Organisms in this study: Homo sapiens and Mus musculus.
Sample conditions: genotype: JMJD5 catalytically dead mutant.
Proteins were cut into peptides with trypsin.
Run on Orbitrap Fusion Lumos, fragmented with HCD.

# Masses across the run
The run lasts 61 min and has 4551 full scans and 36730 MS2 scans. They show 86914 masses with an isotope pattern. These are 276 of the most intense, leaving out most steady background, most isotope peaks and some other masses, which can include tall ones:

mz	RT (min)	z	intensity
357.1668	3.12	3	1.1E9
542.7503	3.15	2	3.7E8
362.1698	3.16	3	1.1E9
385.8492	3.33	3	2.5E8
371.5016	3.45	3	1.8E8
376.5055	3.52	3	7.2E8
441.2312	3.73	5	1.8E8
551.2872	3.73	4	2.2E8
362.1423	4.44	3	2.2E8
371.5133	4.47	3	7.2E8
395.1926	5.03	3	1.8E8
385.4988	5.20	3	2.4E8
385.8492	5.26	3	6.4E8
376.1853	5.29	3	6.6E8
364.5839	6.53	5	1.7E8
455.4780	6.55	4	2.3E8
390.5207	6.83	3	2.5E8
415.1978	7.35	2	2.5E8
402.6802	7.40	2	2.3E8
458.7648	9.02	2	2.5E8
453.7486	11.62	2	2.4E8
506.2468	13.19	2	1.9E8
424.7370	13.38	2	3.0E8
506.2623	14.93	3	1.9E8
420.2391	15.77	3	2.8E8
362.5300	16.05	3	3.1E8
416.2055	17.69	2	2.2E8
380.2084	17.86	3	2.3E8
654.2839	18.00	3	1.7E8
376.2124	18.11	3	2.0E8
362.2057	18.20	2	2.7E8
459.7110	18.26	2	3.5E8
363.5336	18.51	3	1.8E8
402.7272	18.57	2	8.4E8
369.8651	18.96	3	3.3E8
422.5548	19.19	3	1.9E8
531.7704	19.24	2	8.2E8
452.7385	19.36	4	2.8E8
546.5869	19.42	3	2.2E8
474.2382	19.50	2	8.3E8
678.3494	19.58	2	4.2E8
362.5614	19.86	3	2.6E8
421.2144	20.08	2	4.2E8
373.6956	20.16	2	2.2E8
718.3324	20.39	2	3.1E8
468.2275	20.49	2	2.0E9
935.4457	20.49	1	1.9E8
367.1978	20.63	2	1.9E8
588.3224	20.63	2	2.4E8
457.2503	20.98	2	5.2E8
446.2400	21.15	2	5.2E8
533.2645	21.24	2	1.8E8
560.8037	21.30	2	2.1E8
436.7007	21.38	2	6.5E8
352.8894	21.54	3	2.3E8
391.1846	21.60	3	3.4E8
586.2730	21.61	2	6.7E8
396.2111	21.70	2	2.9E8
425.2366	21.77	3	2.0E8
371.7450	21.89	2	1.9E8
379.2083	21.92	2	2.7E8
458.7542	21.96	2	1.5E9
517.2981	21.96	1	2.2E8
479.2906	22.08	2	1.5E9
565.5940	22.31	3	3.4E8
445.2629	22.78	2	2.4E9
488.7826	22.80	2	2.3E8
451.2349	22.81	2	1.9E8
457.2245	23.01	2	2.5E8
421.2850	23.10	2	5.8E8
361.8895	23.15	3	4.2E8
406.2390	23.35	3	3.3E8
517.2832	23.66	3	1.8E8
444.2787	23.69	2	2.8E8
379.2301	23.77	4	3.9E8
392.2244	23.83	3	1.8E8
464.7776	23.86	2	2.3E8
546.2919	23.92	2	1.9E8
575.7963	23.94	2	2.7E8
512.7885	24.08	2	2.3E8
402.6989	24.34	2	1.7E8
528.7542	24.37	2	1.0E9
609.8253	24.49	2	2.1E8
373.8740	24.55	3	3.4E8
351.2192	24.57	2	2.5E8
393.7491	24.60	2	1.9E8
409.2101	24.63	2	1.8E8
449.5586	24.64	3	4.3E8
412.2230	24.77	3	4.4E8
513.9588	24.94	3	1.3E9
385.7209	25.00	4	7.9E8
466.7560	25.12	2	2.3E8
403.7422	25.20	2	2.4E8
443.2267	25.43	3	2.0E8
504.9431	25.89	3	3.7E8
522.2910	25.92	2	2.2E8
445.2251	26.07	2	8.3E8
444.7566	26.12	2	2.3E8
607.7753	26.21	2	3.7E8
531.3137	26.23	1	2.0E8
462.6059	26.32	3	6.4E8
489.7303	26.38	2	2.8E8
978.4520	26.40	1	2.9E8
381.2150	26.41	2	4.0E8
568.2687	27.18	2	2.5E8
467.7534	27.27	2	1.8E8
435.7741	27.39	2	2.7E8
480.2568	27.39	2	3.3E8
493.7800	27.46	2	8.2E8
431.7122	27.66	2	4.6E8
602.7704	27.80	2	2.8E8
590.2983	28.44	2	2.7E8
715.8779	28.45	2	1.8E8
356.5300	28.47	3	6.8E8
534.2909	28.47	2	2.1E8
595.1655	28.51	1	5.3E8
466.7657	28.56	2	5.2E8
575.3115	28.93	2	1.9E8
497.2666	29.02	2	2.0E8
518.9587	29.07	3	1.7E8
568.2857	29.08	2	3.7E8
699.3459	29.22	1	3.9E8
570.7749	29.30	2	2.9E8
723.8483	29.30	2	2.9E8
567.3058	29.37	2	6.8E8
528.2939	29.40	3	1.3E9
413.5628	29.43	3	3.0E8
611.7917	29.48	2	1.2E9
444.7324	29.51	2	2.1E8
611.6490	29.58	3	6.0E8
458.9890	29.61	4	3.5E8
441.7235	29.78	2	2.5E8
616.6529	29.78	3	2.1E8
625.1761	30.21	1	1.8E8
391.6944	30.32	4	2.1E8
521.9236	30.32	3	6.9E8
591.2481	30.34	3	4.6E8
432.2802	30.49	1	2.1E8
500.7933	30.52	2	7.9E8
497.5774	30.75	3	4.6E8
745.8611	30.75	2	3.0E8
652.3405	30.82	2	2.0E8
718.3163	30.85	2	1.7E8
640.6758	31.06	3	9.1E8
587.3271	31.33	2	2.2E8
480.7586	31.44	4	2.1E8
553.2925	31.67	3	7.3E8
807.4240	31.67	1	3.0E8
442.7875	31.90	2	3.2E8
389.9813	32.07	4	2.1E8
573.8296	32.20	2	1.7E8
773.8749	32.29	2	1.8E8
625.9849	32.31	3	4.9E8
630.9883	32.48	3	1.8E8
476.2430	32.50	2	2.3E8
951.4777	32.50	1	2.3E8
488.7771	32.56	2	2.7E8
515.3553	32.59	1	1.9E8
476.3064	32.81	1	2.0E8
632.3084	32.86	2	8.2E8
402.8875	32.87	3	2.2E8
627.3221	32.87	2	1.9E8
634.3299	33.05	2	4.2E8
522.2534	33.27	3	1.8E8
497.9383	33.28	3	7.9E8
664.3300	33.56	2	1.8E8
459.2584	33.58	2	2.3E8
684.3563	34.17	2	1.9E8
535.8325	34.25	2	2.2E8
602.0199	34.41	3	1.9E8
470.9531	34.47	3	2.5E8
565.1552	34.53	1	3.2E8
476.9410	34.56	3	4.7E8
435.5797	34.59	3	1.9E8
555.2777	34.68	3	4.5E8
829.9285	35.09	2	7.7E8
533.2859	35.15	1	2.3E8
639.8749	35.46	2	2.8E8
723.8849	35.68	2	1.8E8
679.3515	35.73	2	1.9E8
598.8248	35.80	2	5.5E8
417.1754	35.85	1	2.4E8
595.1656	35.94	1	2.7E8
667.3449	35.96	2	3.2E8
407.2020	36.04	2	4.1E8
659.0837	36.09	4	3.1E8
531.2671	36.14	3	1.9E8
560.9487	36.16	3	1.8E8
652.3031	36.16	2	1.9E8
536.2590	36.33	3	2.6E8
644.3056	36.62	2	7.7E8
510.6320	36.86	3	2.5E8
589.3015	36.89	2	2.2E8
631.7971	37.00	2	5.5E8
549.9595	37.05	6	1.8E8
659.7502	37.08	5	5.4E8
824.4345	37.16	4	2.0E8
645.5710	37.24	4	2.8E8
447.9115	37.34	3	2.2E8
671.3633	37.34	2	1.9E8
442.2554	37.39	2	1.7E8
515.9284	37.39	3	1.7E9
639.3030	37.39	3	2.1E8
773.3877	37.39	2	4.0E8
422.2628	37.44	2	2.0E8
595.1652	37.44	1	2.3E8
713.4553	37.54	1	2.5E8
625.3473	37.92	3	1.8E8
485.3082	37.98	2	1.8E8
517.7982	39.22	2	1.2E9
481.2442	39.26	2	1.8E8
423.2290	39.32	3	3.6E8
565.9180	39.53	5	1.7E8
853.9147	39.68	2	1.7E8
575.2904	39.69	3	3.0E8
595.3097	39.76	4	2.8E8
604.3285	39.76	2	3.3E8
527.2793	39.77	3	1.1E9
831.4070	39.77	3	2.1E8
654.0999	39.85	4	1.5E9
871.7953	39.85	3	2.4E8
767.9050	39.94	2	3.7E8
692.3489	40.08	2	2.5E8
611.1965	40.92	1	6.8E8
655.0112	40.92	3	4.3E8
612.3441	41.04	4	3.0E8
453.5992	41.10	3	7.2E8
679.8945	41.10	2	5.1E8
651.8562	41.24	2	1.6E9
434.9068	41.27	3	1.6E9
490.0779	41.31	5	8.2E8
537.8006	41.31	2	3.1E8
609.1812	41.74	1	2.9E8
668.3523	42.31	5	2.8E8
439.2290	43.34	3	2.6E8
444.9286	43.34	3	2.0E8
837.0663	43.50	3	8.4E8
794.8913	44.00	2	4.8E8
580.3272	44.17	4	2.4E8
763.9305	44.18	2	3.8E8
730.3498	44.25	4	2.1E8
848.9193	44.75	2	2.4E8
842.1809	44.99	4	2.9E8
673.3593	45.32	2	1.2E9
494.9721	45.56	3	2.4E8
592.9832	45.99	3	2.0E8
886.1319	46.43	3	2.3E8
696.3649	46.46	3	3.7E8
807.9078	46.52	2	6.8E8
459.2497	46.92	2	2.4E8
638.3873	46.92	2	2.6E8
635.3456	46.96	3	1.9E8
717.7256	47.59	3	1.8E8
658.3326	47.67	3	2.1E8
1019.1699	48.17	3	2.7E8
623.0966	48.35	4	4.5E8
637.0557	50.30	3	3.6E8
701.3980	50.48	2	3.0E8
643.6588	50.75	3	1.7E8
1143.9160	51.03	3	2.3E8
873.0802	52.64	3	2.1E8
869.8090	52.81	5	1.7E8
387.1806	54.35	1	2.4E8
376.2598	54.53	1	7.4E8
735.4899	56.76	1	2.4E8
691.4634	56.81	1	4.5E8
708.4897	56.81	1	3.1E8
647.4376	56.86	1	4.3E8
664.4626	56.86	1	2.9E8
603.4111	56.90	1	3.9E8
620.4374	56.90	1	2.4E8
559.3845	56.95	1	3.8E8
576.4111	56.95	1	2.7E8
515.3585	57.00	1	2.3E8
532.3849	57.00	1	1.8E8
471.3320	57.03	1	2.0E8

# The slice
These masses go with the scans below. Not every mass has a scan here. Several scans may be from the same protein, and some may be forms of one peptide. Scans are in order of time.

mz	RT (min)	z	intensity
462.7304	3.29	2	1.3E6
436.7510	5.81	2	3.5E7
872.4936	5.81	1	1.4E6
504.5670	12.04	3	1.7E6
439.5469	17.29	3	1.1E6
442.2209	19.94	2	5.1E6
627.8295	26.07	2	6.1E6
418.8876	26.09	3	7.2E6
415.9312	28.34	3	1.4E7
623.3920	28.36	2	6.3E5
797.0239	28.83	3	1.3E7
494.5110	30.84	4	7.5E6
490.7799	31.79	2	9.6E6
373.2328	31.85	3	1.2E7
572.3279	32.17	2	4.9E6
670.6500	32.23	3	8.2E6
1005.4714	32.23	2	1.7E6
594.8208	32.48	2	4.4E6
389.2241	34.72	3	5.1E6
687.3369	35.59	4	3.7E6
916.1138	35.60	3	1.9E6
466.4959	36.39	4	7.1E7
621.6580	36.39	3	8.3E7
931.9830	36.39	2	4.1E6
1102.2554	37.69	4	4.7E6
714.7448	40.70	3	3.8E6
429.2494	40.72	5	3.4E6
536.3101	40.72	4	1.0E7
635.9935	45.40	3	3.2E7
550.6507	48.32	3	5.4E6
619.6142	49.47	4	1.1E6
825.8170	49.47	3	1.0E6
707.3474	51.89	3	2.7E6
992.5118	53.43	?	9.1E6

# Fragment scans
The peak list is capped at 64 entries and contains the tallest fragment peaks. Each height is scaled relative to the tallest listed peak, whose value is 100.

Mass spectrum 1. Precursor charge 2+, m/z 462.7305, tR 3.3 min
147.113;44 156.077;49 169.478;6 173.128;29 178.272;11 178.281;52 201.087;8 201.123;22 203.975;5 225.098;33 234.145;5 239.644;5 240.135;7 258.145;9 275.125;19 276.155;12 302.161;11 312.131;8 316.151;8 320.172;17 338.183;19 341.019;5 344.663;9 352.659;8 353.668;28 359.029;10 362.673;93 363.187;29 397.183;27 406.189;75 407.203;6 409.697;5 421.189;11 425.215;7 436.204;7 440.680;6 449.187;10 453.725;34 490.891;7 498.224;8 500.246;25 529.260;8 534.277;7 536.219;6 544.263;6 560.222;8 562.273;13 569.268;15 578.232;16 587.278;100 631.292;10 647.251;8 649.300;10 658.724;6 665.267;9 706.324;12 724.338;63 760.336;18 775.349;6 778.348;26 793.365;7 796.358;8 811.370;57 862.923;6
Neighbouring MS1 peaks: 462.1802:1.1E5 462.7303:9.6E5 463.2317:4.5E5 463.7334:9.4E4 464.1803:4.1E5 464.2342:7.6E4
Annotation: 587.278 [y5]; 362.673 [y6++]; 406.189 [y7++]; 724.338 [y6]; 811.370 [y7]; 147.113 [y1]; 453.725 [precursor-H2O++]; 225.098 [internal SH]; 363.187 [y3]; 173.128 [a2]; 353.668 [y6-H2O++]; 397.183 [y7-H2O++]; 778.348 [b7]; 500.246 [y4]; 201.123 [b2]; 338.183 [b3]; 760.336 [b7-H2O]; 320.172 [b3-H2O]; 569.268 [y5-H2O]; 562.273 [b5]; 706.324 [y6-H2O]; 276.155 [y2]; 631.292 [b6-H2O]; 649.300 [b6]; 449.187 [internal SHSH]; 258.145 [y2-H2O]; 312.131 [internal SHS]; 316.151 [b6-H2O++]; 793.365 [y7-H2O]; 425.215 [b4]; 534.277 [a5]; 544.263 [b5-H2O]; 407.203 [b4-H2O]
Proposed sequence: LSHSHSEK [0.99]
Protein: Stromal interaction molecule 1 (STIM1, Q13586)

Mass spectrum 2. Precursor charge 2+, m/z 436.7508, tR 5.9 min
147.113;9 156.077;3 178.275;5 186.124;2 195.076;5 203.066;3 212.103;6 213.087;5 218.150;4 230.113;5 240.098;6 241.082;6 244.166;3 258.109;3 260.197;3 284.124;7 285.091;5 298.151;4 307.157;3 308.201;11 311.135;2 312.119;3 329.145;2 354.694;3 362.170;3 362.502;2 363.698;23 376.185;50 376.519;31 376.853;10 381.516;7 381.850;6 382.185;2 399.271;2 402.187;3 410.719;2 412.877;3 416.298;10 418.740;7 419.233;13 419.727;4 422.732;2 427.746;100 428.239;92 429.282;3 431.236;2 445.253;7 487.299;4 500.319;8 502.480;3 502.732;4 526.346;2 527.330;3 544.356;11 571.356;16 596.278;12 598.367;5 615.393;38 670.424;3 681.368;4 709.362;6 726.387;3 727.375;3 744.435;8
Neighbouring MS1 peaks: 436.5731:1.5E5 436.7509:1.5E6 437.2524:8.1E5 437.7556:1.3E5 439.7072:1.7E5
Annotation: 427.746 [precursor-H2O++]; 428.239 [precursor-NH3++]; 615.393 [y5]; 363.698 [b6++]; 596.278 [b5-NH3]; 544.356 [y4]; 308.201 [y5++]; 416.298 [y3]; 147.113 [y1]; 744.435 [y6]; 709.362 [b6-NH3]; 241.082 [b2-NH3]; 240.098 [b2-H2O]; 230.113 [a2]; 598.367 [y5-NH3]; 298.151 [b5-H2O++]; 726.387 [b6]; 312.119 [b3-NH3]; 527.330 [y4-NH3]; 258.109 [b2]; 307.157 [b5++]; 354.694 [b6-H2O++]; 260.197 [y2]; 329.145 [b3]; 311.135 [b3-H2O]; 526.346 [y4-H2O]; 399.271 [y3-NH3]
Proposed sequence: QEAQRLK [0.99]
Protein: Stromal interaction molecule 1 (STIM1, Q13586) (or a close relative)

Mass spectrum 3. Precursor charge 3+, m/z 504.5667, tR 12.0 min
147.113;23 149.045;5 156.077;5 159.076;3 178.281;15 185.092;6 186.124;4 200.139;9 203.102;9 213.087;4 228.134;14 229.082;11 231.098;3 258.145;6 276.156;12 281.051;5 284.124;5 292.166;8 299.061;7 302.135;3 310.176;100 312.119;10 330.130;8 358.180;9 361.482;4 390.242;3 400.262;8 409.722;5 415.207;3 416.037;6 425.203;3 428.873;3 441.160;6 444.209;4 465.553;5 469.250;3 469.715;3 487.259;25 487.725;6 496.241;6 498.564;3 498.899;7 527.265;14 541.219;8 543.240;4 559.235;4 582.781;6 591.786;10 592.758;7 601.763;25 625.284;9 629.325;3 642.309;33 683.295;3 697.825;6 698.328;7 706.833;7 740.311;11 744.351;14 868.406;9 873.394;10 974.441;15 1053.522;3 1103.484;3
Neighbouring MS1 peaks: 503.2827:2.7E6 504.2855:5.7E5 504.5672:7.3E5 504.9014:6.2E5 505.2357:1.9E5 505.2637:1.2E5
Annotation: 310.176 [y2]; 642.309 [y11++]; 601.763 [b11++]; 147.113 [y1]; 527.265 [y9++]; 229.082 [b2]; 740.311 [y6]; 312.119 [b3-H2O]; 591.786 [y10++]; 868.406 [y7]; 203.102 [internal ET-CO]; 625.284 [y5]; 330.130 [b3]; 292.166 [y2-H2O]; 698.328 [y12-H2O++ 13C]; 706.833 [y12++]; 592.758 [b11-H2O++]; 582.781 [y10-H2O++]; 496.241 [y4]; 441.160 [b4-H2O]; 697.825 [y12-H2O++]; 213.087 [internal ET-H2O]; 444.209 [b8++]; 186.124 [internal GK]; 498.564 [precursor-H2O+++]; 1053.522 [y9]; 231.098 [internal ET]; 425.203 [y3]; 302.135 [a3]; 683.295 [b12++]
Proposed sequence: [Acetyl]-GETEGKKDEADYK [0.99]
Protein: Dynein axonemal light chain 4 (DNAL4, O96015)

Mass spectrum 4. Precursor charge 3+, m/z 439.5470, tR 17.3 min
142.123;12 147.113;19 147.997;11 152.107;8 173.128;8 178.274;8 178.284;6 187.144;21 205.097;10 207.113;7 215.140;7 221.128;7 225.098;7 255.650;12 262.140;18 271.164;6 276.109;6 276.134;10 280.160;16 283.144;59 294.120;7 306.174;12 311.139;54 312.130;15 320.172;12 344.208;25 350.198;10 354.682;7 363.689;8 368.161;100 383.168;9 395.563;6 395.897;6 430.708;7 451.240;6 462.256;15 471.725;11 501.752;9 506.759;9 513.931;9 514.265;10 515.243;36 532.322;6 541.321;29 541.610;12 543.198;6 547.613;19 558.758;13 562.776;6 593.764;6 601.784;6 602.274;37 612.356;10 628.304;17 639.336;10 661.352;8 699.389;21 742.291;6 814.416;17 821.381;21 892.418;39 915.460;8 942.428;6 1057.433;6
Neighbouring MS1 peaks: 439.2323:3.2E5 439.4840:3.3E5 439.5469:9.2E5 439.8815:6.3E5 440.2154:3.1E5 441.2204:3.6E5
Annotation: 892.418 [y8]; 602.274 [y11++]; 515.243 [y9++]; 821.381 [y7]; 147.113 [y1]; 262.140 [y2]; 312.130 [internal SSH]; 462.256 [y4]; 558.758 [y10++]; 383.168 [internal SSHA]; 661.352 [y6]; 173.128 [a2]; 294.120 [internal SSH-H2O]; 593.764 [y11-NH3++]
Proposed sequence: ISSHAC[Carbamidomethyl]AQSLDK [0.99]
Protein: Low-density lipoprotein receptor-related protein 4 (LRP4, O75096)

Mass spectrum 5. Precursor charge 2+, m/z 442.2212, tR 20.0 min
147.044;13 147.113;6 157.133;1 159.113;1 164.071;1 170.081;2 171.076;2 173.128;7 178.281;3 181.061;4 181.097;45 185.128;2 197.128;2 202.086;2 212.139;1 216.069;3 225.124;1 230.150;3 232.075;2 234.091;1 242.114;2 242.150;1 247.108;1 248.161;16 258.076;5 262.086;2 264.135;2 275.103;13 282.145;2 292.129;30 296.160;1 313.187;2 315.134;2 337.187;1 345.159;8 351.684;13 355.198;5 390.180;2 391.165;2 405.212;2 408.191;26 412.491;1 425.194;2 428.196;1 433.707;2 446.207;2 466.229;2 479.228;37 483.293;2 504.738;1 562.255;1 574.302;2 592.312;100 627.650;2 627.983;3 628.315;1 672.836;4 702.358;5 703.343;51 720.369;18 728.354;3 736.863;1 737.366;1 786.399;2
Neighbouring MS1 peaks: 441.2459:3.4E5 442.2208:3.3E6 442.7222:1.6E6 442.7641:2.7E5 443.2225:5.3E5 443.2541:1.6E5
Annotation: 592.312 [y5]; 703.343 [y6-NH3]; 479.228 [y4]; 292.129 [b2]; 408.191 [y3]; 720.369 [y6]; 248.161 [y2]; 351.684 [y6-H2O++]; 275.103 [b2-NH3]; 345.159 [internal LAC[Carbamidomethyl]]; 147.113 [y1]; 702.358 [y6-H2O]; 230.150 [y2-H2O]; 390.180 [y3-H2O]; 264.135 [a2]; 446.207 [internal LAC[Carbamidomethyl]T]; 405.212 [b3]; 574.302 [y5-H2O]; 185.128 [internal LA]; 313.187 [internal QLA]; 232.075 [internal AC[Carbamidomethyl]]; 262.086 [internal C[Carbamidomethyl]T]; 433.707 [precursor-NH3++]; 391.165 [y3-NH3]; 157.133 [internal LA-CO]; 242.150 [internal QL]; 234.091 [internal C[Carbamidomethyl]T-CO]
Proposed sequence: YQLAC[Carbamidomethyl]TK [0.99]
Protein: Transcription regulator protein BACH2 (BACH2, Q9BYV9)

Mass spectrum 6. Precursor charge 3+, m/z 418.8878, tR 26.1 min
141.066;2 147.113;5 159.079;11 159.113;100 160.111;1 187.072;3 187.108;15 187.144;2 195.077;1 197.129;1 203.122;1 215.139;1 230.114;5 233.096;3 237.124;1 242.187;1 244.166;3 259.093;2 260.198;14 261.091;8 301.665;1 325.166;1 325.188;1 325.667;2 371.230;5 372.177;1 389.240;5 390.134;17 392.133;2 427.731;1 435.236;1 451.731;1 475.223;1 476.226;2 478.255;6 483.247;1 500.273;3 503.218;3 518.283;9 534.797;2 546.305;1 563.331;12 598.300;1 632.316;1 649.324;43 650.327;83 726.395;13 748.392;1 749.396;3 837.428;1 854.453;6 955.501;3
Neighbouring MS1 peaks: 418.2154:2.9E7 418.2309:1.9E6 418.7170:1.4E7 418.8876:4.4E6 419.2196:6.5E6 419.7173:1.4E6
Annotation: 726.395 [y5]; 563.331 [y4]; 159.079 [a2]; 478.255 [y7++]; 854.453 [y6]; 147.113 [y1]; 187.072 [b2]; 955.501 [y7]; 534.797 [y8++]; 837.428 [y6-NH3]; 427.731 [y6++]; 546.305 [y4-NH3]
Proposed sequence: DALTQYPRYK [0.99]
Protein: Transcription regulator protein BACH2 (BACH2, Q9BYV9)
Looks chimeric with: SVMEELK/2 at m/z 418.22, with 187.108 [b2]; 260.198 [y2]; 389.240 [y3]; 518.283 [y4]; 649.324 [y5]; 748.392 [y6]

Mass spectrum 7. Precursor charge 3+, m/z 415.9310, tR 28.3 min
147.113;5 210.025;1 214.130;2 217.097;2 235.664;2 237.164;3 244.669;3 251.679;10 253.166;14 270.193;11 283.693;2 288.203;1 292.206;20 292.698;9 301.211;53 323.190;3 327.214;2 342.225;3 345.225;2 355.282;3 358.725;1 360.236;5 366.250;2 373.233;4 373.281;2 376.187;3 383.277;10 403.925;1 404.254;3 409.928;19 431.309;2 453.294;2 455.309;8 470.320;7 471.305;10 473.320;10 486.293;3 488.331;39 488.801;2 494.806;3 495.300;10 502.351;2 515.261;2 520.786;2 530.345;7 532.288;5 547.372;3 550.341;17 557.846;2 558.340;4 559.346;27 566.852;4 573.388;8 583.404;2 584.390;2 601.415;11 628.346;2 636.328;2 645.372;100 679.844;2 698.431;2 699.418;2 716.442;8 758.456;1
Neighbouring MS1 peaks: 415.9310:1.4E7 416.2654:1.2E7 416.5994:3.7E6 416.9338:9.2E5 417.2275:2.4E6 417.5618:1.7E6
Annotation: 645.372 [b5]; 301.211 [y5++]; 488.331 [y4]; 409.928 [precursor-H2O+++]; 550.341 [b9++]; 253.166 [b2-NH3]; 601.415 [y5]; 270.193 [b2]; 471.305 [y4-NH3]; 383.277 [b3]; 292.698 [y5-NH3++]; 716.442 [y6]; 455.309 [internal LGRK]; 530.345 [b4]; 470.320 [y4-H2O]; 147.113 [y1]; 532.288 [internal RIFD]; 558.340 [y9-NH3++]; 566.852 [y9++]; 323.190 [b5++]; 342.225 [internal GRK]; 244.669 [y4++]; 355.282 [a3]; 486.293 [b8++]; 376.187 [internal IFD]; 502.351 [a4]; 628.346 [b5-NH3]; 366.250 [b3-NH3]; 584.390 [y5-NH3]; 488.801 [y8++]; 699.418 [y6-NH3]; 327.214 [internal LGR]; 557.846 [y9-H2O++]; 698.431 [y6-H2O]; 214.130 [internal GR]; 431.309 [y3]; 758.456 [b6]; 358.725 [y6++]
Proposed sequence: IRIFDLGRKK [0.99]
Protein: Large ribosomal subunit protein uL16 (RPL10, P27635) (or a close relative)

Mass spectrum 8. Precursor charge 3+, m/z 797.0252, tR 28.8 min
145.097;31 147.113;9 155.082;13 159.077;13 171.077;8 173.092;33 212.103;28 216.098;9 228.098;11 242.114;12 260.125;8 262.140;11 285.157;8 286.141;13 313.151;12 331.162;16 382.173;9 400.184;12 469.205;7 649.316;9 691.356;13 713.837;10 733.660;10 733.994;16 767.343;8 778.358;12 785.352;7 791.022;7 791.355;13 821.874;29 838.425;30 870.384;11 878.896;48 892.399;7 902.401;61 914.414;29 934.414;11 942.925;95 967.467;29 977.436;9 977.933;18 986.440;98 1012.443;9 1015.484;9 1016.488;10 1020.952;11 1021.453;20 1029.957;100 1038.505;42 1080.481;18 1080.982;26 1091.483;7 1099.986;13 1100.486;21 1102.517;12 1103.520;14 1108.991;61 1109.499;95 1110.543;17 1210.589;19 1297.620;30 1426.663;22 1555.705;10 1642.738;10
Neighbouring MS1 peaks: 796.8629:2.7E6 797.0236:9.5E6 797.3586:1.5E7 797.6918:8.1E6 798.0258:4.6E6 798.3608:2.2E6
Annotation: 1029.957 [y19++]; 986.440 [y18++]; 942.925 [y17++]; 1109.499 [y21++ 13C]; 1108.991 [y21++]; 878.896 [y15++]; 1038.505 [y8]; 173.092 [b2]; 145.097 [a2]; 1297.620 [y11]; 838.425 [y6]; 914.414 [y16++]; 967.467 [y7]; 821.874 [y14++]; 212.103 [b3-H2O]; 1080.982 [y20++ 13C]; 1426.663 [y12]; 1100.486 [y21-NH3++]; 1021.453 [y19-NH3++]; 1210.589 [y10]; 1080.481 [y20++]; 977.933 [y18-NH3++]; 331.162 [b4]; 155.082 [b2-H2O]; 791.355 [precursor-NH3+++]; 159.077 [internal TG]; 1099.986 [y21-H2O++]; 691.356 [y5]; 400.184 [b5-H2O]; 242.114 [internal TGT-H2O]; 778.358 [y13++]; 313.151 [b4-H2O]; 870.384 [y15-NH3++]; 262.140 [y2]; 934.414 [y17-NH3++]; 1020.952 [y19-H2O++]; 713.837 [y12++]; 1642.738 [y14]; 1555.705 [y13]; 147.113 [y1]; 977.436 [y18-H2O++]; 216.098 [internal SGA]; 649.316 [y11++]; 260.125 [internal TGT]; 791.022 [precursor-H2O+++]
Proposed sequence: ATGTSSGANSEESTAAEFC[Carbamidomethyl]RIDK [0.99]
Protein: Stromal interaction molecule 1 (STIM1, Q13586)

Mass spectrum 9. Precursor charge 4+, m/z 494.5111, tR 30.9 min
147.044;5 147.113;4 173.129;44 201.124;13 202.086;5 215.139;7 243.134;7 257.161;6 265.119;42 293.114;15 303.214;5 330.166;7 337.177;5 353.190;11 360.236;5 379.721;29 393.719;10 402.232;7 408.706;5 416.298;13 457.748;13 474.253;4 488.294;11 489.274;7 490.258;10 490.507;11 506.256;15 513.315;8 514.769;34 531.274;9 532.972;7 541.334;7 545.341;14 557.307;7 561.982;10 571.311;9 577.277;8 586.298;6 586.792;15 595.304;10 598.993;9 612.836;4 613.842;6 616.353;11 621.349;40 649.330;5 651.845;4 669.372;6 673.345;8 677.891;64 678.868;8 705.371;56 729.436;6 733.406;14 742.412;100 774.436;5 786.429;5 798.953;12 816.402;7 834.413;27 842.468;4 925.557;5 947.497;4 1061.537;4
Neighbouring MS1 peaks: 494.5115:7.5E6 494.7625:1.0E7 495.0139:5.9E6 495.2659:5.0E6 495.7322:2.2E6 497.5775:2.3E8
Annotation: 705.371 [y5]; 514.769 [b8++]; 834.413 [y6]; 506.256 [b8-NH3++]; 586.792 [y9-NH3++]; 545.341 [y4]; 457.748 [b7++]; 416.298 [y3]; 490.507 [precursor-NH3++++ 13C]; 353.190 [y5++]; 595.304 [y9++]; 393.719 [b6++]; 490.258 [precursor-NH3++++]; 531.274 [y8++]; 571.311 [b9++]; 513.315 [b4]; 673.345 [b5]; 816.402 [y6-H2O]; 586.298 [y9-H2O++]; 257.161 [b4++]; 786.429 [b6]; 337.177 [b5++]; 408.706 [y6-H2O++]; 303.214 [y2]; 147.113 [y1]; 947.497 [y7]; 474.253 [y7++]; 651.845 [y10++]; 1061.537 [y8]
Proposed sequence: RKLDC[Carbamidomethyl]IQNLEC[Carbamidomethyl]EIRK [0.99]
Protein: Transcription regulator protein BACH2 (BACH2, Q9BYV9)

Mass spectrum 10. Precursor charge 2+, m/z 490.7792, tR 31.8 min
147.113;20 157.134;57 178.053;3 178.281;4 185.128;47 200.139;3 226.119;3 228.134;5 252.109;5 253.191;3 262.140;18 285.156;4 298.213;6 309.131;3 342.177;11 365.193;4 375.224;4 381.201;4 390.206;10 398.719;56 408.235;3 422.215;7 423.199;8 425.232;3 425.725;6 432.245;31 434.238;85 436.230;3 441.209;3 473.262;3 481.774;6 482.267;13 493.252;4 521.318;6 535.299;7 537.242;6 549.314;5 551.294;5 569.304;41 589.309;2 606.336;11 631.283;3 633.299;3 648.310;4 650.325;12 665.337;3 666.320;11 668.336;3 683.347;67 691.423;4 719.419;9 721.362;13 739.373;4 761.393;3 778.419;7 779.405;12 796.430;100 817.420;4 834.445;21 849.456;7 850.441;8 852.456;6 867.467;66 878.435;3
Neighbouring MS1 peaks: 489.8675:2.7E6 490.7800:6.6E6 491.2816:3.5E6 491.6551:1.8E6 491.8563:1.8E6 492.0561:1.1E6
Annotation: 796.430 [y7]; 434.238 [y8++]; 683.347 [y6]; 867.467 [y8]; 157.134 [a2]; 398.719 [y7++]; 185.128 [b2]; 569.304 [y5]; 432.245 [y4]; 834.445 [b8]; 147.113 [y1]; 262.140 [y2]; 482.267 [precursor-NH3++]; 779.405 [y7-NH3]; 342.177 [y6++]; 666.320 [y6-NH3]; 606.336 [b6]; 390.206 [y7-NH3++]; 719.419 [b7]; 423.199 [internal HGLD]; 850.441 [y8-NH3]; 422.215 [internal LNHG]; 849.456 [y8-H2O]; 778.419 [y7-H2O]; 521.318 [a5]; 481.774 [precursor-H2O++]; 425.725 [y8-NH3++]; 298.213 [b3]; 549.314 [b5]; 228.134 [internal LN]; 252.109 [internal NH]; 551.294 [y5-H2O]; 365.193 [internal LNH]; 817.420 [b8-NH3]; 285.156 [y5++]; 375.224 [y3]; 691.423 [a7]; 200.139 [internal LN-CO]; 436.230 [internal ALNH]; 309.131 [internal NHG]; 665.337 [y6-H2O]; 425.232 [y8-H2O++]; 589.309 [b6-NH3]
Proposed sequence: LALNHGLDK [0.99]
Protein: Stromal interaction molecule 1 (STIM1, Q13586)

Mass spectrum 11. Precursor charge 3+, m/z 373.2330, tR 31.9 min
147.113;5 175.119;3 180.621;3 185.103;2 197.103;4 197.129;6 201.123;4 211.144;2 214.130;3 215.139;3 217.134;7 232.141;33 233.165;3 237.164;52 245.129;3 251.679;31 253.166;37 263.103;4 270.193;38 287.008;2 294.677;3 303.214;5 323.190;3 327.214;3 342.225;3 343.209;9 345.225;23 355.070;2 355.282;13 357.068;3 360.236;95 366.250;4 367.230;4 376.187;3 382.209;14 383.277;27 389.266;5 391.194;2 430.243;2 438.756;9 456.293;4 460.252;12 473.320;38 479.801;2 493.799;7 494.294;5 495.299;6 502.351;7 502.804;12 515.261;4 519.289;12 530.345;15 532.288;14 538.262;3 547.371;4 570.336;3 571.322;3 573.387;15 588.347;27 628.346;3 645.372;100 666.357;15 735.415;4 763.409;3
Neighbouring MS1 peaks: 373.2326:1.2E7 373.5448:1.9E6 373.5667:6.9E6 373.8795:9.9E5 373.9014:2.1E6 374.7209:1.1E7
Compared with scan 7, the neutral mass is about 128.09 Da lighter. Shared peaks include scan 7's b2, b3, b4, b5, b5++ and y1. Moved by the same mass, divided by the ion's charge: scan 7's y3 to 303.214 (y2 here), y4 to 360.236 (y3 here), y4++ to 180.621 (y3++ here), y5 to 473.320 (y4 here), y5++ to 237.164 (y4++ here).
Annotation: 645.372 [b5]; 360.236 [y3]; 237.164 [y4++]; 270.193 [b2]; 473.320 [y4]; 253.166 [b2-NH3]; 588.347 [y5]; 383.277 [b3]; 530.345 [b4]; 532.288 [internal RIFD]; 355.282 [a3]; 502.804 [y8++]; 343.209 [y3-NH3]; 502.351 [a4]; 493.799 [y8-H2O++]; 147.113 [y1]; 303.214 [y2]; 494.294 [y8-NH3++]; 366.250 [b3-NH3]; 367.230 [precursor-H2O+++]; 456.293 [y4-NH3]; 263.103 [internal FD]; 735.415 [y6]; 214.130 [internal GR]; 570.336 [y5-H2O]; 342.225 [y3-H2O]; 323.190 [b5++]; 376.187 [internal IFD]; 294.677 [y5++]; 180.621 [y3++]; 628.346 [b5-NH3]; 327.214 [internal LGR]; 571.322 [y5-NH3]
Proposed sequence: IRIFDLGRK [0.99]
Protein: Large ribosomal subunit protein uL16 (RPL10, P27635) (or a close relative)

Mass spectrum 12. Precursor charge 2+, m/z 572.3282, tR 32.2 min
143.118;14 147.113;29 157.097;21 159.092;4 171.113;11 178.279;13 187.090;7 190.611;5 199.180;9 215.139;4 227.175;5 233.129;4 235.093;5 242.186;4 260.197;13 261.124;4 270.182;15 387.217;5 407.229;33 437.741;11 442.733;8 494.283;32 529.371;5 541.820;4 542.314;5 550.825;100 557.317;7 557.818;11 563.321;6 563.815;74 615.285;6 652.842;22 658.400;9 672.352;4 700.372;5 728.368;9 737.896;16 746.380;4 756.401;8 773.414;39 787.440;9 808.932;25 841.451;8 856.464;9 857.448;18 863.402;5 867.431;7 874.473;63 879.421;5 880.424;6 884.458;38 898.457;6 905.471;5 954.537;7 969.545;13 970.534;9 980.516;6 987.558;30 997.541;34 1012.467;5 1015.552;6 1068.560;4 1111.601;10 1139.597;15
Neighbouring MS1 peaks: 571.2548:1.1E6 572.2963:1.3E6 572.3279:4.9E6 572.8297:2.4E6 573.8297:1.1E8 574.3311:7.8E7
Annotation: 563.815 [precursor-NH3++]; 874.473 [y7]; 884.458 [b7]; 997.541 [b8]; 494.283 [y8++]; 987.558 [y8]; 147.113 [y1]; 157.097 [b1]; 857.448 [y7-NH3]; 270.182 [b2]; 969.545 [y8-H2O]; 260.197 [y2]; 437.741 [y7++]; 970.534 [y8-NH3]; 787.440 [y6]; 856.464 [y7-H2O]; 658.400 [y5]; 756.401 [b6]; 442.733 [b7++]; 867.431 [b7-NH3]; 980.516 [b8-NH3]; 563.321 [precursor-H2O++]; 242.186 [a2]
Proposed sequence: [Carbamyl]-LLSERNQLK [0.85]; else something else [0.15]
Protein: Transcription regulator protein BACH2 (BACH2, Q9BYV9)

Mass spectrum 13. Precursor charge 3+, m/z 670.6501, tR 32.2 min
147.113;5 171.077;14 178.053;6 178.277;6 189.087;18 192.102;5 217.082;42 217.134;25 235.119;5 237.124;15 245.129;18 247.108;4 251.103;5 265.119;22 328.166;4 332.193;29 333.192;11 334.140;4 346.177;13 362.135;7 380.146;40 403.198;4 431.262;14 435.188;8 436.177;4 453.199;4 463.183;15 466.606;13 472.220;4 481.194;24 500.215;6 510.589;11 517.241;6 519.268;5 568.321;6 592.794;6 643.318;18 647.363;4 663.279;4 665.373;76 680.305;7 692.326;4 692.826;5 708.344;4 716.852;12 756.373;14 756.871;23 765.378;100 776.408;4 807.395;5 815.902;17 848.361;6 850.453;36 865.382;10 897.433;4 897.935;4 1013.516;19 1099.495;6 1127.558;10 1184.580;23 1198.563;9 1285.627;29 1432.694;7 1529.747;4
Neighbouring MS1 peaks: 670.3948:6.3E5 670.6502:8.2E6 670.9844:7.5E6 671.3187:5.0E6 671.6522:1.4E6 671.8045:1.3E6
Annotation: 765.378 [y14++]; 665.373 [y6]; 217.082 [b2]; 380.146 [b3]; 850.453 [y8]; 1285.627 [y12]; 332.193 [y3]; 217.134 [internal PF-CO]; 481.194 [b4]; 756.871 [y14-NH3++]; 1184.580 [y11]; 265.119 [internal YT]; 1013.516 [y9]; 189.087 [a2]; 643.318 [y12++]; 245.129 [internal PF]; 815.902 [y15++]; 237.124 [internal YT-CO]; 463.183 [b4-H2O]; 431.262 [y4]; 756.373 [y14-H2O++]; 346.177 [internal TPF]; 716.852 [y13++]; 333.192 [y6++]; 1127.558 [y10]; 680.305 [internal PFTGNY]; 362.135 [b3-H2O]; 1432.694 [y13]; 592.794 [y11++]; 568.321 [y5]; 517.241 [internal PFTGN]; 519.268 [internal PHVGQ]; 147.113 [y1]; 807.395 [y15-NH3++]; 235.119 [internal PH]; 897.935 [y16++ 13C]; 776.408 [y7-NH3]; 403.198 [internal PFTG]; 328.166 [internal TPF-H2O]; 1529.747 [y14]; 247.108 [internal YT-H2O]; 453.199 [a4]; 708.344 [y13-NH3++]; 897.433 [y16++]
Proposed sequence: TDYTPFTGNYGQPHVGQK [0.99]
Protein: Transcription regulator protein BACH2 (BACH2, Q9BYV9)

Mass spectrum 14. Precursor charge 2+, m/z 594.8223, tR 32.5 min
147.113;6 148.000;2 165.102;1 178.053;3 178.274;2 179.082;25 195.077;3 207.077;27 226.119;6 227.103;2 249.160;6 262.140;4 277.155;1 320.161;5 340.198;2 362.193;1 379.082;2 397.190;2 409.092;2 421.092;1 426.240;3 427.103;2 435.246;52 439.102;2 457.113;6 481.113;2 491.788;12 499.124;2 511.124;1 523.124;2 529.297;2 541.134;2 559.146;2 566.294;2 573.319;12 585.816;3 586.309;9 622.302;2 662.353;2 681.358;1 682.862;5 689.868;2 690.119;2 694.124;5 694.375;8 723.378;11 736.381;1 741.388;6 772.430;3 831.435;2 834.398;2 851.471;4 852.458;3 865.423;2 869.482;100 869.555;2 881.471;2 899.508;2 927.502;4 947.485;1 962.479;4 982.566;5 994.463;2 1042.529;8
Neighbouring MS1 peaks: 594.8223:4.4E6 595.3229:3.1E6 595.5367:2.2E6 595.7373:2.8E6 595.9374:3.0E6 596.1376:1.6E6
Annotation: 869.482 [y8]; 435.246 [y8++]; 207.077 [b1]; 179.082 [a1]; 491.788 [y9++]; 586.309 [precursor-NH3++]; 1042.529 [b9]; 147.113 [y1]; 982.566 [y9]; 320.161 [b2]; 262.140 [y2]; 851.471 [y8-H2O]; 927.502 [b8]; 772.430 [y7]; 852.458 [y8-NH3]; 426.240 [y8-H2O++]; 585.816 [precursor-H2O++]; 899.508 [a8]; 529.297 [y5]
Proposed sequence: [Carbamyl]-YIPSRGPLDK [0.85]; else something else [0.15]
Protein: Large ribosomal subunit protein uL16 (RPL10, P27635)

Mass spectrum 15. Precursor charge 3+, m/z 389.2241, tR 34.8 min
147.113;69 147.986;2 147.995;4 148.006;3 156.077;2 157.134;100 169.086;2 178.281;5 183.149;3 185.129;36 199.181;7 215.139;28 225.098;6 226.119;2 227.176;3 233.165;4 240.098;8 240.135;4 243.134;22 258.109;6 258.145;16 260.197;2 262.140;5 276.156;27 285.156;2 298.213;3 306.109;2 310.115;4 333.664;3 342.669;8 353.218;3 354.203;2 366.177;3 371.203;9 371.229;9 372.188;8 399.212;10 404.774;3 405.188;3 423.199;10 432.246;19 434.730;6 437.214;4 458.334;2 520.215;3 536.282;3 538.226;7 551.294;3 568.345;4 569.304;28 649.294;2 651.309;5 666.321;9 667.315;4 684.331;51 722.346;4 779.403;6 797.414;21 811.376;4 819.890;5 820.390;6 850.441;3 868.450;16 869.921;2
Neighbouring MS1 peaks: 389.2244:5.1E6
Against scan 10, the neutral mass is about 185.11 Da heavier. Shared peaks include scan 10's y1, y2, y4, y5 and y5++. Moved by the same mass, divided by the ion's charge: scan 10's y6 to 868.450 (y8 here), y6++ to 434.730 (y8++ here).
Annotation: 157.134 [a2]; 147.113 [y1]; 684.331 [y6]; 185.129 [b2]; 569.304 [y5]; 797.414 [y7]; 432.246 [y4]; 868.450 [y8]; 399.212 [y7++]; 423.199 [internal LN[Deamidated]HG]; 666.321 [y6-H2O]; 342.669 [y6++]; 199.181 [internal LL-CO]; 434.730 [y8++]; 779.403 [y7-H2O]; 262.140 [y2]; 310.115 [internal N[Deamidated]HG]; 437.214 [internal ALN[Deamidated]H]; 850.441 [y8-H2O]; 366.177 [internal LN[Deamidated]H]; 298.213 [b3]; 333.664 [y6-H2O++]; 551.294 [y5-H2O]; 227.176 [internal LL]; 285.156 [y5++]
Proposed sequence: ALLALN[Deamidated]HGLDK [0.99]
Protein: Stromal interaction molecule 1 (STIM1, Q13586)

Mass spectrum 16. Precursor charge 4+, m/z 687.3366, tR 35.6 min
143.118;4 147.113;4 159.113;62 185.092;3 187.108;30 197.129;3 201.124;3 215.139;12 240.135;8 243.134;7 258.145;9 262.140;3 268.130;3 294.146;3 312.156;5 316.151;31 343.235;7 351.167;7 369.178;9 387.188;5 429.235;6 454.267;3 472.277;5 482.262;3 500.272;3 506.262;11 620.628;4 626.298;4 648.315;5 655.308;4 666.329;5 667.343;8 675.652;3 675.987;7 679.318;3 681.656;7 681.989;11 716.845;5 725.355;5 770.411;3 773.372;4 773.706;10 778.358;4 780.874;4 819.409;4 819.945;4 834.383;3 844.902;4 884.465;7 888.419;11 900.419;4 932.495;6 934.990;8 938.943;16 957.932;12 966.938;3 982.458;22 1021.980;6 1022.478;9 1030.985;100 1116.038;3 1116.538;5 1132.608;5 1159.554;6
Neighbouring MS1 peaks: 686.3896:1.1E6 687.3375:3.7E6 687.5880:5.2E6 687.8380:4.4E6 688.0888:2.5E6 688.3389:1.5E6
Annotation: 1030.985 [y18++]; 159.113 [a2]; 316.151 [b3]; 187.108 [b2]; 982.458 [y17++]; 938.943 [y16++]; 215.139 [internal EL-CO]; 888.419 [y15++]; 506.262 [y4]; 773.706 [y21+++ 13C]; 1022.478 [y18-NH3++]; 258.145 [internal LSG]; 240.135 [internal LSG-H2O]; 243.134 [internal EL]; 1159.554 [y21++]; 1021.980 [y18-H2O++]; 429.235 [b4]; 1116.538 [y20++ 13C]; 387.188 [internal ELSG]; 716.845 [y12++]; 725.355 [y19+++]; 648.315 [y11++]; 773.372 [y21+++]; 655.308 [y17+++]; 626.298 [y16+++]; 147.113 [y1]; 780.874 [y13++]; 844.902 [y14++]; 1116.038 [y20++]; 834.383 [y7]; 185.092 [internal PS]; 262.140 [y2]; 201.124 [internal LS]
Proposed sequence: SVELSGLPSTSQQHFARSPAC[Carbamidomethyl]PFDK [0.99]
Protein: Transcription regulator protein BACH2 (BACH2, Q9BYV9)

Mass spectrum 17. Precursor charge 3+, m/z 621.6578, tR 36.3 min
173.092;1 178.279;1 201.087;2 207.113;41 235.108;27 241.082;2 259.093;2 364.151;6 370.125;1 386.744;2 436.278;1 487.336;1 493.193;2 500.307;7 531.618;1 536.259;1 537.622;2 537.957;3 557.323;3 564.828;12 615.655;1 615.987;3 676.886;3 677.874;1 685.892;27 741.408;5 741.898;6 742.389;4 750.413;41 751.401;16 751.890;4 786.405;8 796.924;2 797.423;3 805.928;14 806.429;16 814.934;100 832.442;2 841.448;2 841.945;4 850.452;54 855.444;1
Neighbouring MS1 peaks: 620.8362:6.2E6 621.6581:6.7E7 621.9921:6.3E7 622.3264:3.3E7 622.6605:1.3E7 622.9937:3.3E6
Annotation: 814.934 [y13++]; 850.452 [y14++]; 750.413 [y12++]; 207.113 [a2]; 235.108 [b2]; 685.892 [y11++]; 806.429 [y13-NH3++]; 805.928 [y13-H2O++]; 564.828 [y9++]; 500.307 [y8++]; 364.151 [b3]; 741.898 [y12-NH3++]; 741.408 [y12-H2O++]; 841.945 [y14-NH3++]; 676.886 [y11-H2O++]; 615.987 [precursor-NH3+++]; 841.448 [y14-H2O++]; 201.087 [internal AE]; 259.093 [internal EE]; 241.082 [internal EE-H2O]; 493.193 [b4]; 386.744 [y6++]; 436.278 [y7++]; 487.336 [y4]; 615.655 [precursor-H2O+++]; 173.092 [internal AE-CO]
Proposed sequence: YAEEELEQVREALRK [0.99]
Protein: Stromal interaction molecule 1 (STIM1, Q13586)

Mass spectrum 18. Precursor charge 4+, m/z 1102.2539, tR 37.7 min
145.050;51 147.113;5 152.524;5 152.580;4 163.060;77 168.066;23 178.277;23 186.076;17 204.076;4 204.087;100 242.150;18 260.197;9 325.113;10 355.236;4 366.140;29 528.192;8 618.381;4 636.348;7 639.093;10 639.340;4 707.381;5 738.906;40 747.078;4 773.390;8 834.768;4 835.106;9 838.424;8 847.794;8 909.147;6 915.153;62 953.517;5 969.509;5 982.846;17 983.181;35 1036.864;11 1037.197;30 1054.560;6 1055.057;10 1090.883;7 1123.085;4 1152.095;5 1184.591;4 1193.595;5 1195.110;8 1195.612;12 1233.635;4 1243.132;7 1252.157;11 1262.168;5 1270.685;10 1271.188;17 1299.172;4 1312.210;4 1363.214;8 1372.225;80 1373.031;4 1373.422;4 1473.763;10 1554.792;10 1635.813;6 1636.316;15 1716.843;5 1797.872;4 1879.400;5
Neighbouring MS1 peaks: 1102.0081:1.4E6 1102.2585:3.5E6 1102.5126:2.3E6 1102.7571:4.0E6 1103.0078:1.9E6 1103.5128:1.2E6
Annotation: 204.087 [HexNAc]; 1372.225 [Y1++]; 915.153 [Y1+++]; 983.181 [Y2+++ 13C]; 1037.197 [Y3+++ 13C]; 366.140 [HexHexNAc]; 168.066 [HexNAc-2H2O]; 242.150 [b2]; 1271.188 [Y0++ 13C]; 186.076 [HexNAc-H2O]; 982.846 [Y2+++]; 1636.316 [Y4++ 13C]; 1036.864 [Y3+++]; 1554.792 [Y3++]; 1473.763 [Y2++]; 1270.685 [Y0++]; 260.197 [y2]; 838.424 [b8]; 528.192 [Hex2HexNAc]; 1090.883 [Y4+++]; 636.348 [b6]; 1635.813 [Y4++]; 707.381 [b7]; 1716.843 [Y5++]; 147.113 [y1]; 618.381 [y6]; 355.236 [b3]
Proposed sequence: LQLSGHAMPRLAVTN[Glycan:HexNAc2Hex9]TTMTGTVLK picked at isotope +1 [0.90]
Protein: Stromal interaction molecule 1 (STIM1, Q13586)

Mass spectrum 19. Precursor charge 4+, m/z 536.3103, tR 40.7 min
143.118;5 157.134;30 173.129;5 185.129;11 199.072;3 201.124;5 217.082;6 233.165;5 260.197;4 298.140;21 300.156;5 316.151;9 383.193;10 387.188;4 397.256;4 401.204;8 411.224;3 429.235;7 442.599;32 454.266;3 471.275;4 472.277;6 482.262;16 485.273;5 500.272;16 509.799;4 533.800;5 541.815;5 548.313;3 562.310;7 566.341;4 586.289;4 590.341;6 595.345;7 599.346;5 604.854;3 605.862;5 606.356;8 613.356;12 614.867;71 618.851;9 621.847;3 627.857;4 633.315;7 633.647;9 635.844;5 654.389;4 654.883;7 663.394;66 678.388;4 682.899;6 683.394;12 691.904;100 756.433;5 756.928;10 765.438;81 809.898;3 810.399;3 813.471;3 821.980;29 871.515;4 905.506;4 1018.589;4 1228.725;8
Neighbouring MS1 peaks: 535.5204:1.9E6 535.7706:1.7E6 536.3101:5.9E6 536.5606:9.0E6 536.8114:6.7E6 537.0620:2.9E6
Annotation: 691.904 [y12++]; 765.438 [y13++]; 614.867 [y10++]; 663.394 [y11++]; 442.599 [y11+++]; 157.134 [a2]; 821.980 [y14++]; 298.140 [internal DTV-H2O]; 482.262 [b5-H2O]; 500.272 [b5]; 683.394 [y12-NH3++]; 613.356 [b6]; 185.129 [b2]; 383.193 [b4-H2O]; 756.928 [y13-NH3++]; 316.151 [internal DTV]; 401.204 [b4]; 1228.725 [y10]; 606.356 [y10-NH3++]; 654.883 [y11-NH3++]; 429.235 [internal LDTV]; 595.345 [b6-H2O]; 217.082 [internal DT]; 682.899 [y12-H2O++]; 472.277 [a5]; 300.156 [b3]; 756.433 [y13-H2O++]; 605.862 [y10-H2O++]; 173.129 [internal TV-CO]; 201.124 [internal TV]; 566.341 [y9++]; 905.506 [y7]; 509.799 [y8++]; 871.515 [y15++]; 260.197 [y2]; 1018.589 [y8]; 654.389 [y11-H2O++]; 397.256 [y3]; 199.072 [internal DT-H2O]; 813.471 [y14-NH3++]
Proposed sequence: ALDTVLFGPPLLTRHNHLK [0.99]
Protein: Stromal interaction molecule 1 (STIM1, Q13586)

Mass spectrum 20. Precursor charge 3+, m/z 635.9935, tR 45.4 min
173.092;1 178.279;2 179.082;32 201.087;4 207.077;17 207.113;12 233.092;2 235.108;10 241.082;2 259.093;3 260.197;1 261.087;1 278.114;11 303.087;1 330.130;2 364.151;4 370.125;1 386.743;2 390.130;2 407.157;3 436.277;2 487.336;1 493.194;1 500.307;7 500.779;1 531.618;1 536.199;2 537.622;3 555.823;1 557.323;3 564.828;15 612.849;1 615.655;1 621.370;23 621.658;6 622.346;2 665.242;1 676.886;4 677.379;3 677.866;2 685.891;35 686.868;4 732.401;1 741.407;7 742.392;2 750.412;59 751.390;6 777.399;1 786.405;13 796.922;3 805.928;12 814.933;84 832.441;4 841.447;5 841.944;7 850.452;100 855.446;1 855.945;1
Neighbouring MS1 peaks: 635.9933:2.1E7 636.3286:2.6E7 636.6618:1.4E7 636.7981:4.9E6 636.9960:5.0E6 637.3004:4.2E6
Compared with scan 17, this peptide measures about 43.01 Da heavier. Shared peaks include that scan's y6++, y7++, y8++, y9++, y11++, y12++, y13++ and y14++. Shifted by that mass: that scan's b2 to 278.114, b3 to 407.157, b4 to 536.199.
Annotation: 850.452 [y14++]; 814.933 [y13++]; 750.412 [y12++]; 685.891 [y11++]; 179.082 [a1]; 621.370 [y10++]; 207.077 [b1]; 564.828 [y9++]; 805.928 [y13-H2O++]; 278.114 [b2]; 500.307 [y8++]; 741.407 [y12-H2O++]; 841.944 [y14-NH3++]; 841.447 [y14-H2O++]; 676.886 [y11-H2O++]; 201.087 [internal AE]; 407.157 [b3]; 677.379 [y11-NH3++]; 259.093 [internal EE]; 386.743 [y6++]; 330.130 [internal AEE]; 436.277 [y7++]; 241.082 [internal EE-H2O]; 536.199 [b4]; 173.092 [internal AE-CO]; 487.336 [y4]; 665.242 [b5]; 555.823 [y9-H2O++]
Proposed sequence: [Carbamyl]-YAEEELEQVREALRK [0.85]; else something else [0.15]
Protein: Stromal interaction molecule 1 (STIM1, Q13586)

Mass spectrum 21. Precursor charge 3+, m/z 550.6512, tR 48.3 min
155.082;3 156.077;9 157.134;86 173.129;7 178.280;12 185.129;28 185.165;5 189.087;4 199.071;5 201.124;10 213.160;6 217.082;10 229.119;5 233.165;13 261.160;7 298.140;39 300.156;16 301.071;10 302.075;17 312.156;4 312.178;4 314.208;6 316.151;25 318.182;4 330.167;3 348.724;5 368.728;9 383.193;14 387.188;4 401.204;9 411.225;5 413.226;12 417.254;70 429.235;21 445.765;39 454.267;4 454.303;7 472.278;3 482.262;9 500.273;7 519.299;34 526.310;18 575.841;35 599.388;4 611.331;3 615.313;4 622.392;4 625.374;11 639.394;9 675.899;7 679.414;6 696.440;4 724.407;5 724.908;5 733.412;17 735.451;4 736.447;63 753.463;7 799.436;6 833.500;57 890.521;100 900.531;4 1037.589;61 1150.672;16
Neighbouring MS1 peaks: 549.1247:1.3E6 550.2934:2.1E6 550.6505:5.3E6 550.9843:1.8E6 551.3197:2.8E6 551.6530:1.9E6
Relative to scan 19, this peptide measures about 492.28 Da lighter. The peaks in common include scan 19's b2, b3, b4 and b5. Shifted by that mass, divided by the ion's charge: scan 19's y7 to 413.226 (y3 here), y8 to 526.310 (y4 here), y10 to 736.447 (y6 here), y10++ to 368.728 (y6++ here), y11++ to 417.254 (y7++ here).
Annotation: 890.521 [y8]; 157.134 [a2]; 417.254 [y7++]; 736.447 [y6]; 1037.589 [y9]; 833.500 [y7]; 298.140 [internal DTV-H2O]; 445.765 [y8++]; 575.841 [y10++]; 519.299 [y9++]; 185.129 [b2]; 316.151 [internal DTV]; 429.235 [internal LDTV]; 526.310 [y4]; 733.412 [y13++]; 300.156 [b3]; 1150.672 [y10]; 383.193 [b4-H2O]; 233.165 [internal LF-CO]; 413.226 [y3]; 625.374 [y11++]; 201.124 [internal TV]; 217.082 [internal DT]; 482.262 [b5-H2O]; 401.204 [b4]; 639.394 [y5]; 368.728 [y6++]; 156.077 [y1]; 261.160 [internal LF]; 675.899 [y12++]; 173.129 [internal TV-CO]; 500.273 [b5]; 799.436 [b8-H2O]; 314.208 [internal TVL]; 213.160 [internal VL]; 724.908 [y13-H2O++ 13C]; 229.119 [internal LD]; 724.407 [y13-H2O++]; 199.071 [internal DT-H2O]; 185.165 [internal VL-CO]; 312.156 [internal LDT-H2O]; 312.178 [y2]; 318.182 [internal LFG]; 189.087 [internal DT-CO]; 155.082 [internal GP]; 472.278 [a5]; 330.167 [internal LDT]
Proposed sequence: ALDTVLFGPPLLTRH [0.99]
Protein: Stromal interaction molecule 1 (STIM1, Q13586)

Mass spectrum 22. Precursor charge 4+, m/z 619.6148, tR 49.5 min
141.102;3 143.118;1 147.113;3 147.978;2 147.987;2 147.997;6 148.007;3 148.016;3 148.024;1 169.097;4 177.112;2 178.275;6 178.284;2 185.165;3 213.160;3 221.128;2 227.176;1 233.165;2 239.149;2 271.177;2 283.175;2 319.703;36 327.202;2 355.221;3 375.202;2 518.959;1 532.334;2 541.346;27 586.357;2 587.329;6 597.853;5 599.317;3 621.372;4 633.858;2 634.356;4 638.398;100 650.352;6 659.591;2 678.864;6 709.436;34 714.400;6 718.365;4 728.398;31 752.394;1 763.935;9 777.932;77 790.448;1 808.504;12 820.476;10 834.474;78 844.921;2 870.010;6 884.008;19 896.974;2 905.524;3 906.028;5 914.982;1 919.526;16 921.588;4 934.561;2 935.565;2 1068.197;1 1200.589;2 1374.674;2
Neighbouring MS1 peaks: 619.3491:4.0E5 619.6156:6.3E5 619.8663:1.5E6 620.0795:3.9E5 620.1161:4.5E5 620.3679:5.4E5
Annotation: 638.398 [y6]; 834.474 [b15++]; 777.932 [b14++]; 319.703 [y6++]; 709.436 [y7]; 728.398 [b13++]; 541.346 [y5]; 884.008 [b16++]; 919.526 [b17++]; 808.504 [y8]; 678.864 [b12++]; 650.352 [b11++]; 169.097 [internal AP]; 921.588 [y9]; 621.372 [y6-NH3]; 355.221 [y7++]; 141.102 [internal AP-CO]; 185.165 [internal VL-CO]; 213.160 [internal VL]; 271.177 [y5++]; 518.959 [b14+++]
Proposed sequence: RNIPMLFVRGDGVVLVAPPLRVG [0.90]
Protein: U6 snRNA-associated Sm-like protein LSm3 (LSM3, P62310)

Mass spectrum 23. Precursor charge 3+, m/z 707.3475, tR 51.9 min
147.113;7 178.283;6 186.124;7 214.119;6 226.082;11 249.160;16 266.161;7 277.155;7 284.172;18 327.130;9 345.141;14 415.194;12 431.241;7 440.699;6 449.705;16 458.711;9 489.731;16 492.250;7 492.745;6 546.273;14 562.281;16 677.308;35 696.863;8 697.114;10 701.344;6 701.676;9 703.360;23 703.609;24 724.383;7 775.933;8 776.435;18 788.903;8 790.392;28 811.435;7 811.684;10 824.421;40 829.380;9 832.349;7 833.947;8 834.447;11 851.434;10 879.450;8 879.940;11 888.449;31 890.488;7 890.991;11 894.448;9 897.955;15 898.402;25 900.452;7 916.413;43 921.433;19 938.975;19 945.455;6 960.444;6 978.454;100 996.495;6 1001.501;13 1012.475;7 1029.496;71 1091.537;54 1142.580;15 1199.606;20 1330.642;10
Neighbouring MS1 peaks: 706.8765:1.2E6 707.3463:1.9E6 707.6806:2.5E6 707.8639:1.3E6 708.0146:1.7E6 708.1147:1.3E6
Annotation: 978.454 [y8]; 1029.496 [b9]; 1091.537 [y9]; 916.413 [b8]; 824.421 [y14++]; 677.308 [y5]; 888.449 [y15++]; 790.392 [y6]; 898.402 [b8-H2O]; 1199.606 [b11]; 921.433 [y7]; 938.975 [y16++]; 284.172 [y2]; 489.731 [y8++]; 562.281 [y4]; 449.705 [b8-H2O++]; 1142.580 [b10]; 345.141 [b3]; 546.273 [y9++]; 1001.501 [a9]; 415.194 [b7++]; 879.940 [y15-NH3++]; 226.082 [b2-H2O]; 1330.642 [b12]; 458.711 [b8++]; 701.676 [precursor-NH3+++]; 327.130 [b3-H2O]; 829.380 [b7]; 879.450 [y15-H2O++]; 788.903 [y13++]; 431.241 [y3]; 147.113 [y1]; 1012.475 [b9-NH3]; 724.383 [y12++]; 266.161 [y2-H2O]; 960.444 [y8-H2O]; 701.344 [precursor-H2O+++]
Proposed sequence: [Acetyl]-SNTQAERSIIGMIDMFHK [0.99]
Protein: Protein S100-A7A (S100A7A, Q86SG5) (or a close relative)

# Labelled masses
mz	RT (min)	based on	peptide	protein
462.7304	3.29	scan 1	LSHSHSEK	STIM1
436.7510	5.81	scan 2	QEAQRLK	STIM1 (or a close relative)
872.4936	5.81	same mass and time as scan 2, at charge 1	QEAQRLK	STIM1 (or a close relative)
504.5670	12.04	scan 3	[Acetyl]-GETEGKKDEADYK	DNAL4
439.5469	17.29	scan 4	ISSHAC[Carbamidomethyl]AQSLDK	LRP4
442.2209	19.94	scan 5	YQLAC[Carbamidomethyl]TK	BACH2
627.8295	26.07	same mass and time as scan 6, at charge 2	DALTQYPRYK	BACH2
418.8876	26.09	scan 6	DALTQYPRYK	BACH2
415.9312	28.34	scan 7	IRIFDLGRKK	RPL10 (or a close relative)
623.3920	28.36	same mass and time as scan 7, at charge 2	IRIFDLGRKK	RPL10 (or a close relative)
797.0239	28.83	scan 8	ATGTSSGANSEESTAAEFC[Carbamidomethyl]RIDK	STIM1
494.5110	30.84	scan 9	RKLDC[Carbamidomethyl]IQNLEC[Carbamidomethyl]EIRK	BACH2
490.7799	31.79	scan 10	LALNHGLDK	STIM1
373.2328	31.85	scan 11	IRIFDLGRK	RPL10 (or a close relative)
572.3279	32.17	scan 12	[Carbamyl]-LLSERNQLK	BACH2
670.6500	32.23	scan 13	TDYTPFTGNYGQPHVGQK	BACH2
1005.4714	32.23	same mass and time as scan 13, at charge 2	TDYTPFTGNYGQPHVGQK	BACH2
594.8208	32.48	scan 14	[Carbamyl]-YIPSRGPLDK	RPL10
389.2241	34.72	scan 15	ALLALN[Deamidated]HGLDK	STIM1
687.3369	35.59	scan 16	SVELSGLPSTSQQHFARSPAC[Carbamidomethyl]PFDK	BACH2
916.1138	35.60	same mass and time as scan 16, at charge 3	SVELSGLPSTSQQHFARSPAC[Carbamidomethyl]PFDK	BACH2
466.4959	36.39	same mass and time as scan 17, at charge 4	YAEEELEQVREALRK	STIM1
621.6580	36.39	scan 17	YAEEELEQVREALRK	STIM1
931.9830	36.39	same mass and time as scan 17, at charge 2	YAEEELEQVREALRK	STIM1
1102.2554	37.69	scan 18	LQLSGHAMPRLAVTN[Glycan:HexNAc2Hex9]TTMTGTVLK picked at isotope +1	STIM1
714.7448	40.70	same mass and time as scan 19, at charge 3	ALDTVLFGPPLLTRHNHLK	STIM1
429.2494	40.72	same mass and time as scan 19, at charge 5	ALDTVLFGPPLLTRHNHLK	STIM1
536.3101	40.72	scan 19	ALDTVLFGPPLLTRHNHLK	STIM1
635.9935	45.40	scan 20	[Carbamyl]-YAEEELEQVREALRK	STIM1
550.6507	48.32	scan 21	ALDTVLFGPPLLTRH	STIM1
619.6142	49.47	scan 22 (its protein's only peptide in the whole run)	RNIPMLFVRGDGVVLVAPPLRVG	LSM3 (rests on one peptide)
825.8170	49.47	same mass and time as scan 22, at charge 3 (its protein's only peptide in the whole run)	RNIPMLFVRGDGVVLVAPPLRVG	LSM3 (rests on one peptide)
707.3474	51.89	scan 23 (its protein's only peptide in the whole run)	[Acetyl]-SNTQAERSIIGMIDMFHK	S100A7A (or a close relative) (rests on one peptide)
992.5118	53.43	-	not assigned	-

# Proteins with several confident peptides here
- Scans 1, 2, 8, 10, 15, 17, 18, 19, 20 and 21: 9 peptides of Stromal interaction molecule 1 (STIM1, Q13586). These scans cover residues 23-53, 157-180, 194-212, 295-301, 316-330 and 582-592 of its 685 residues. 1 of the peptides could also come from a close relative.
- Scans 5, 6, 9, 12, 13 and 16: 6 peptides of Transcription regulator protein BACH2 (BACH2, Q9BYV9). These scans cover residues 223-232, 234-240, 350-374, 383-400, 666-680 and 688-696 of its 841 residues.
- Scans 7, 11 and 14: 3 peptides of Large ribosomal subunit protein uL16 (RPL10, P27635). These scans cover residues 31-40 and 199-208 of its 214 residues. 2 of the peptides could also come from a close relative.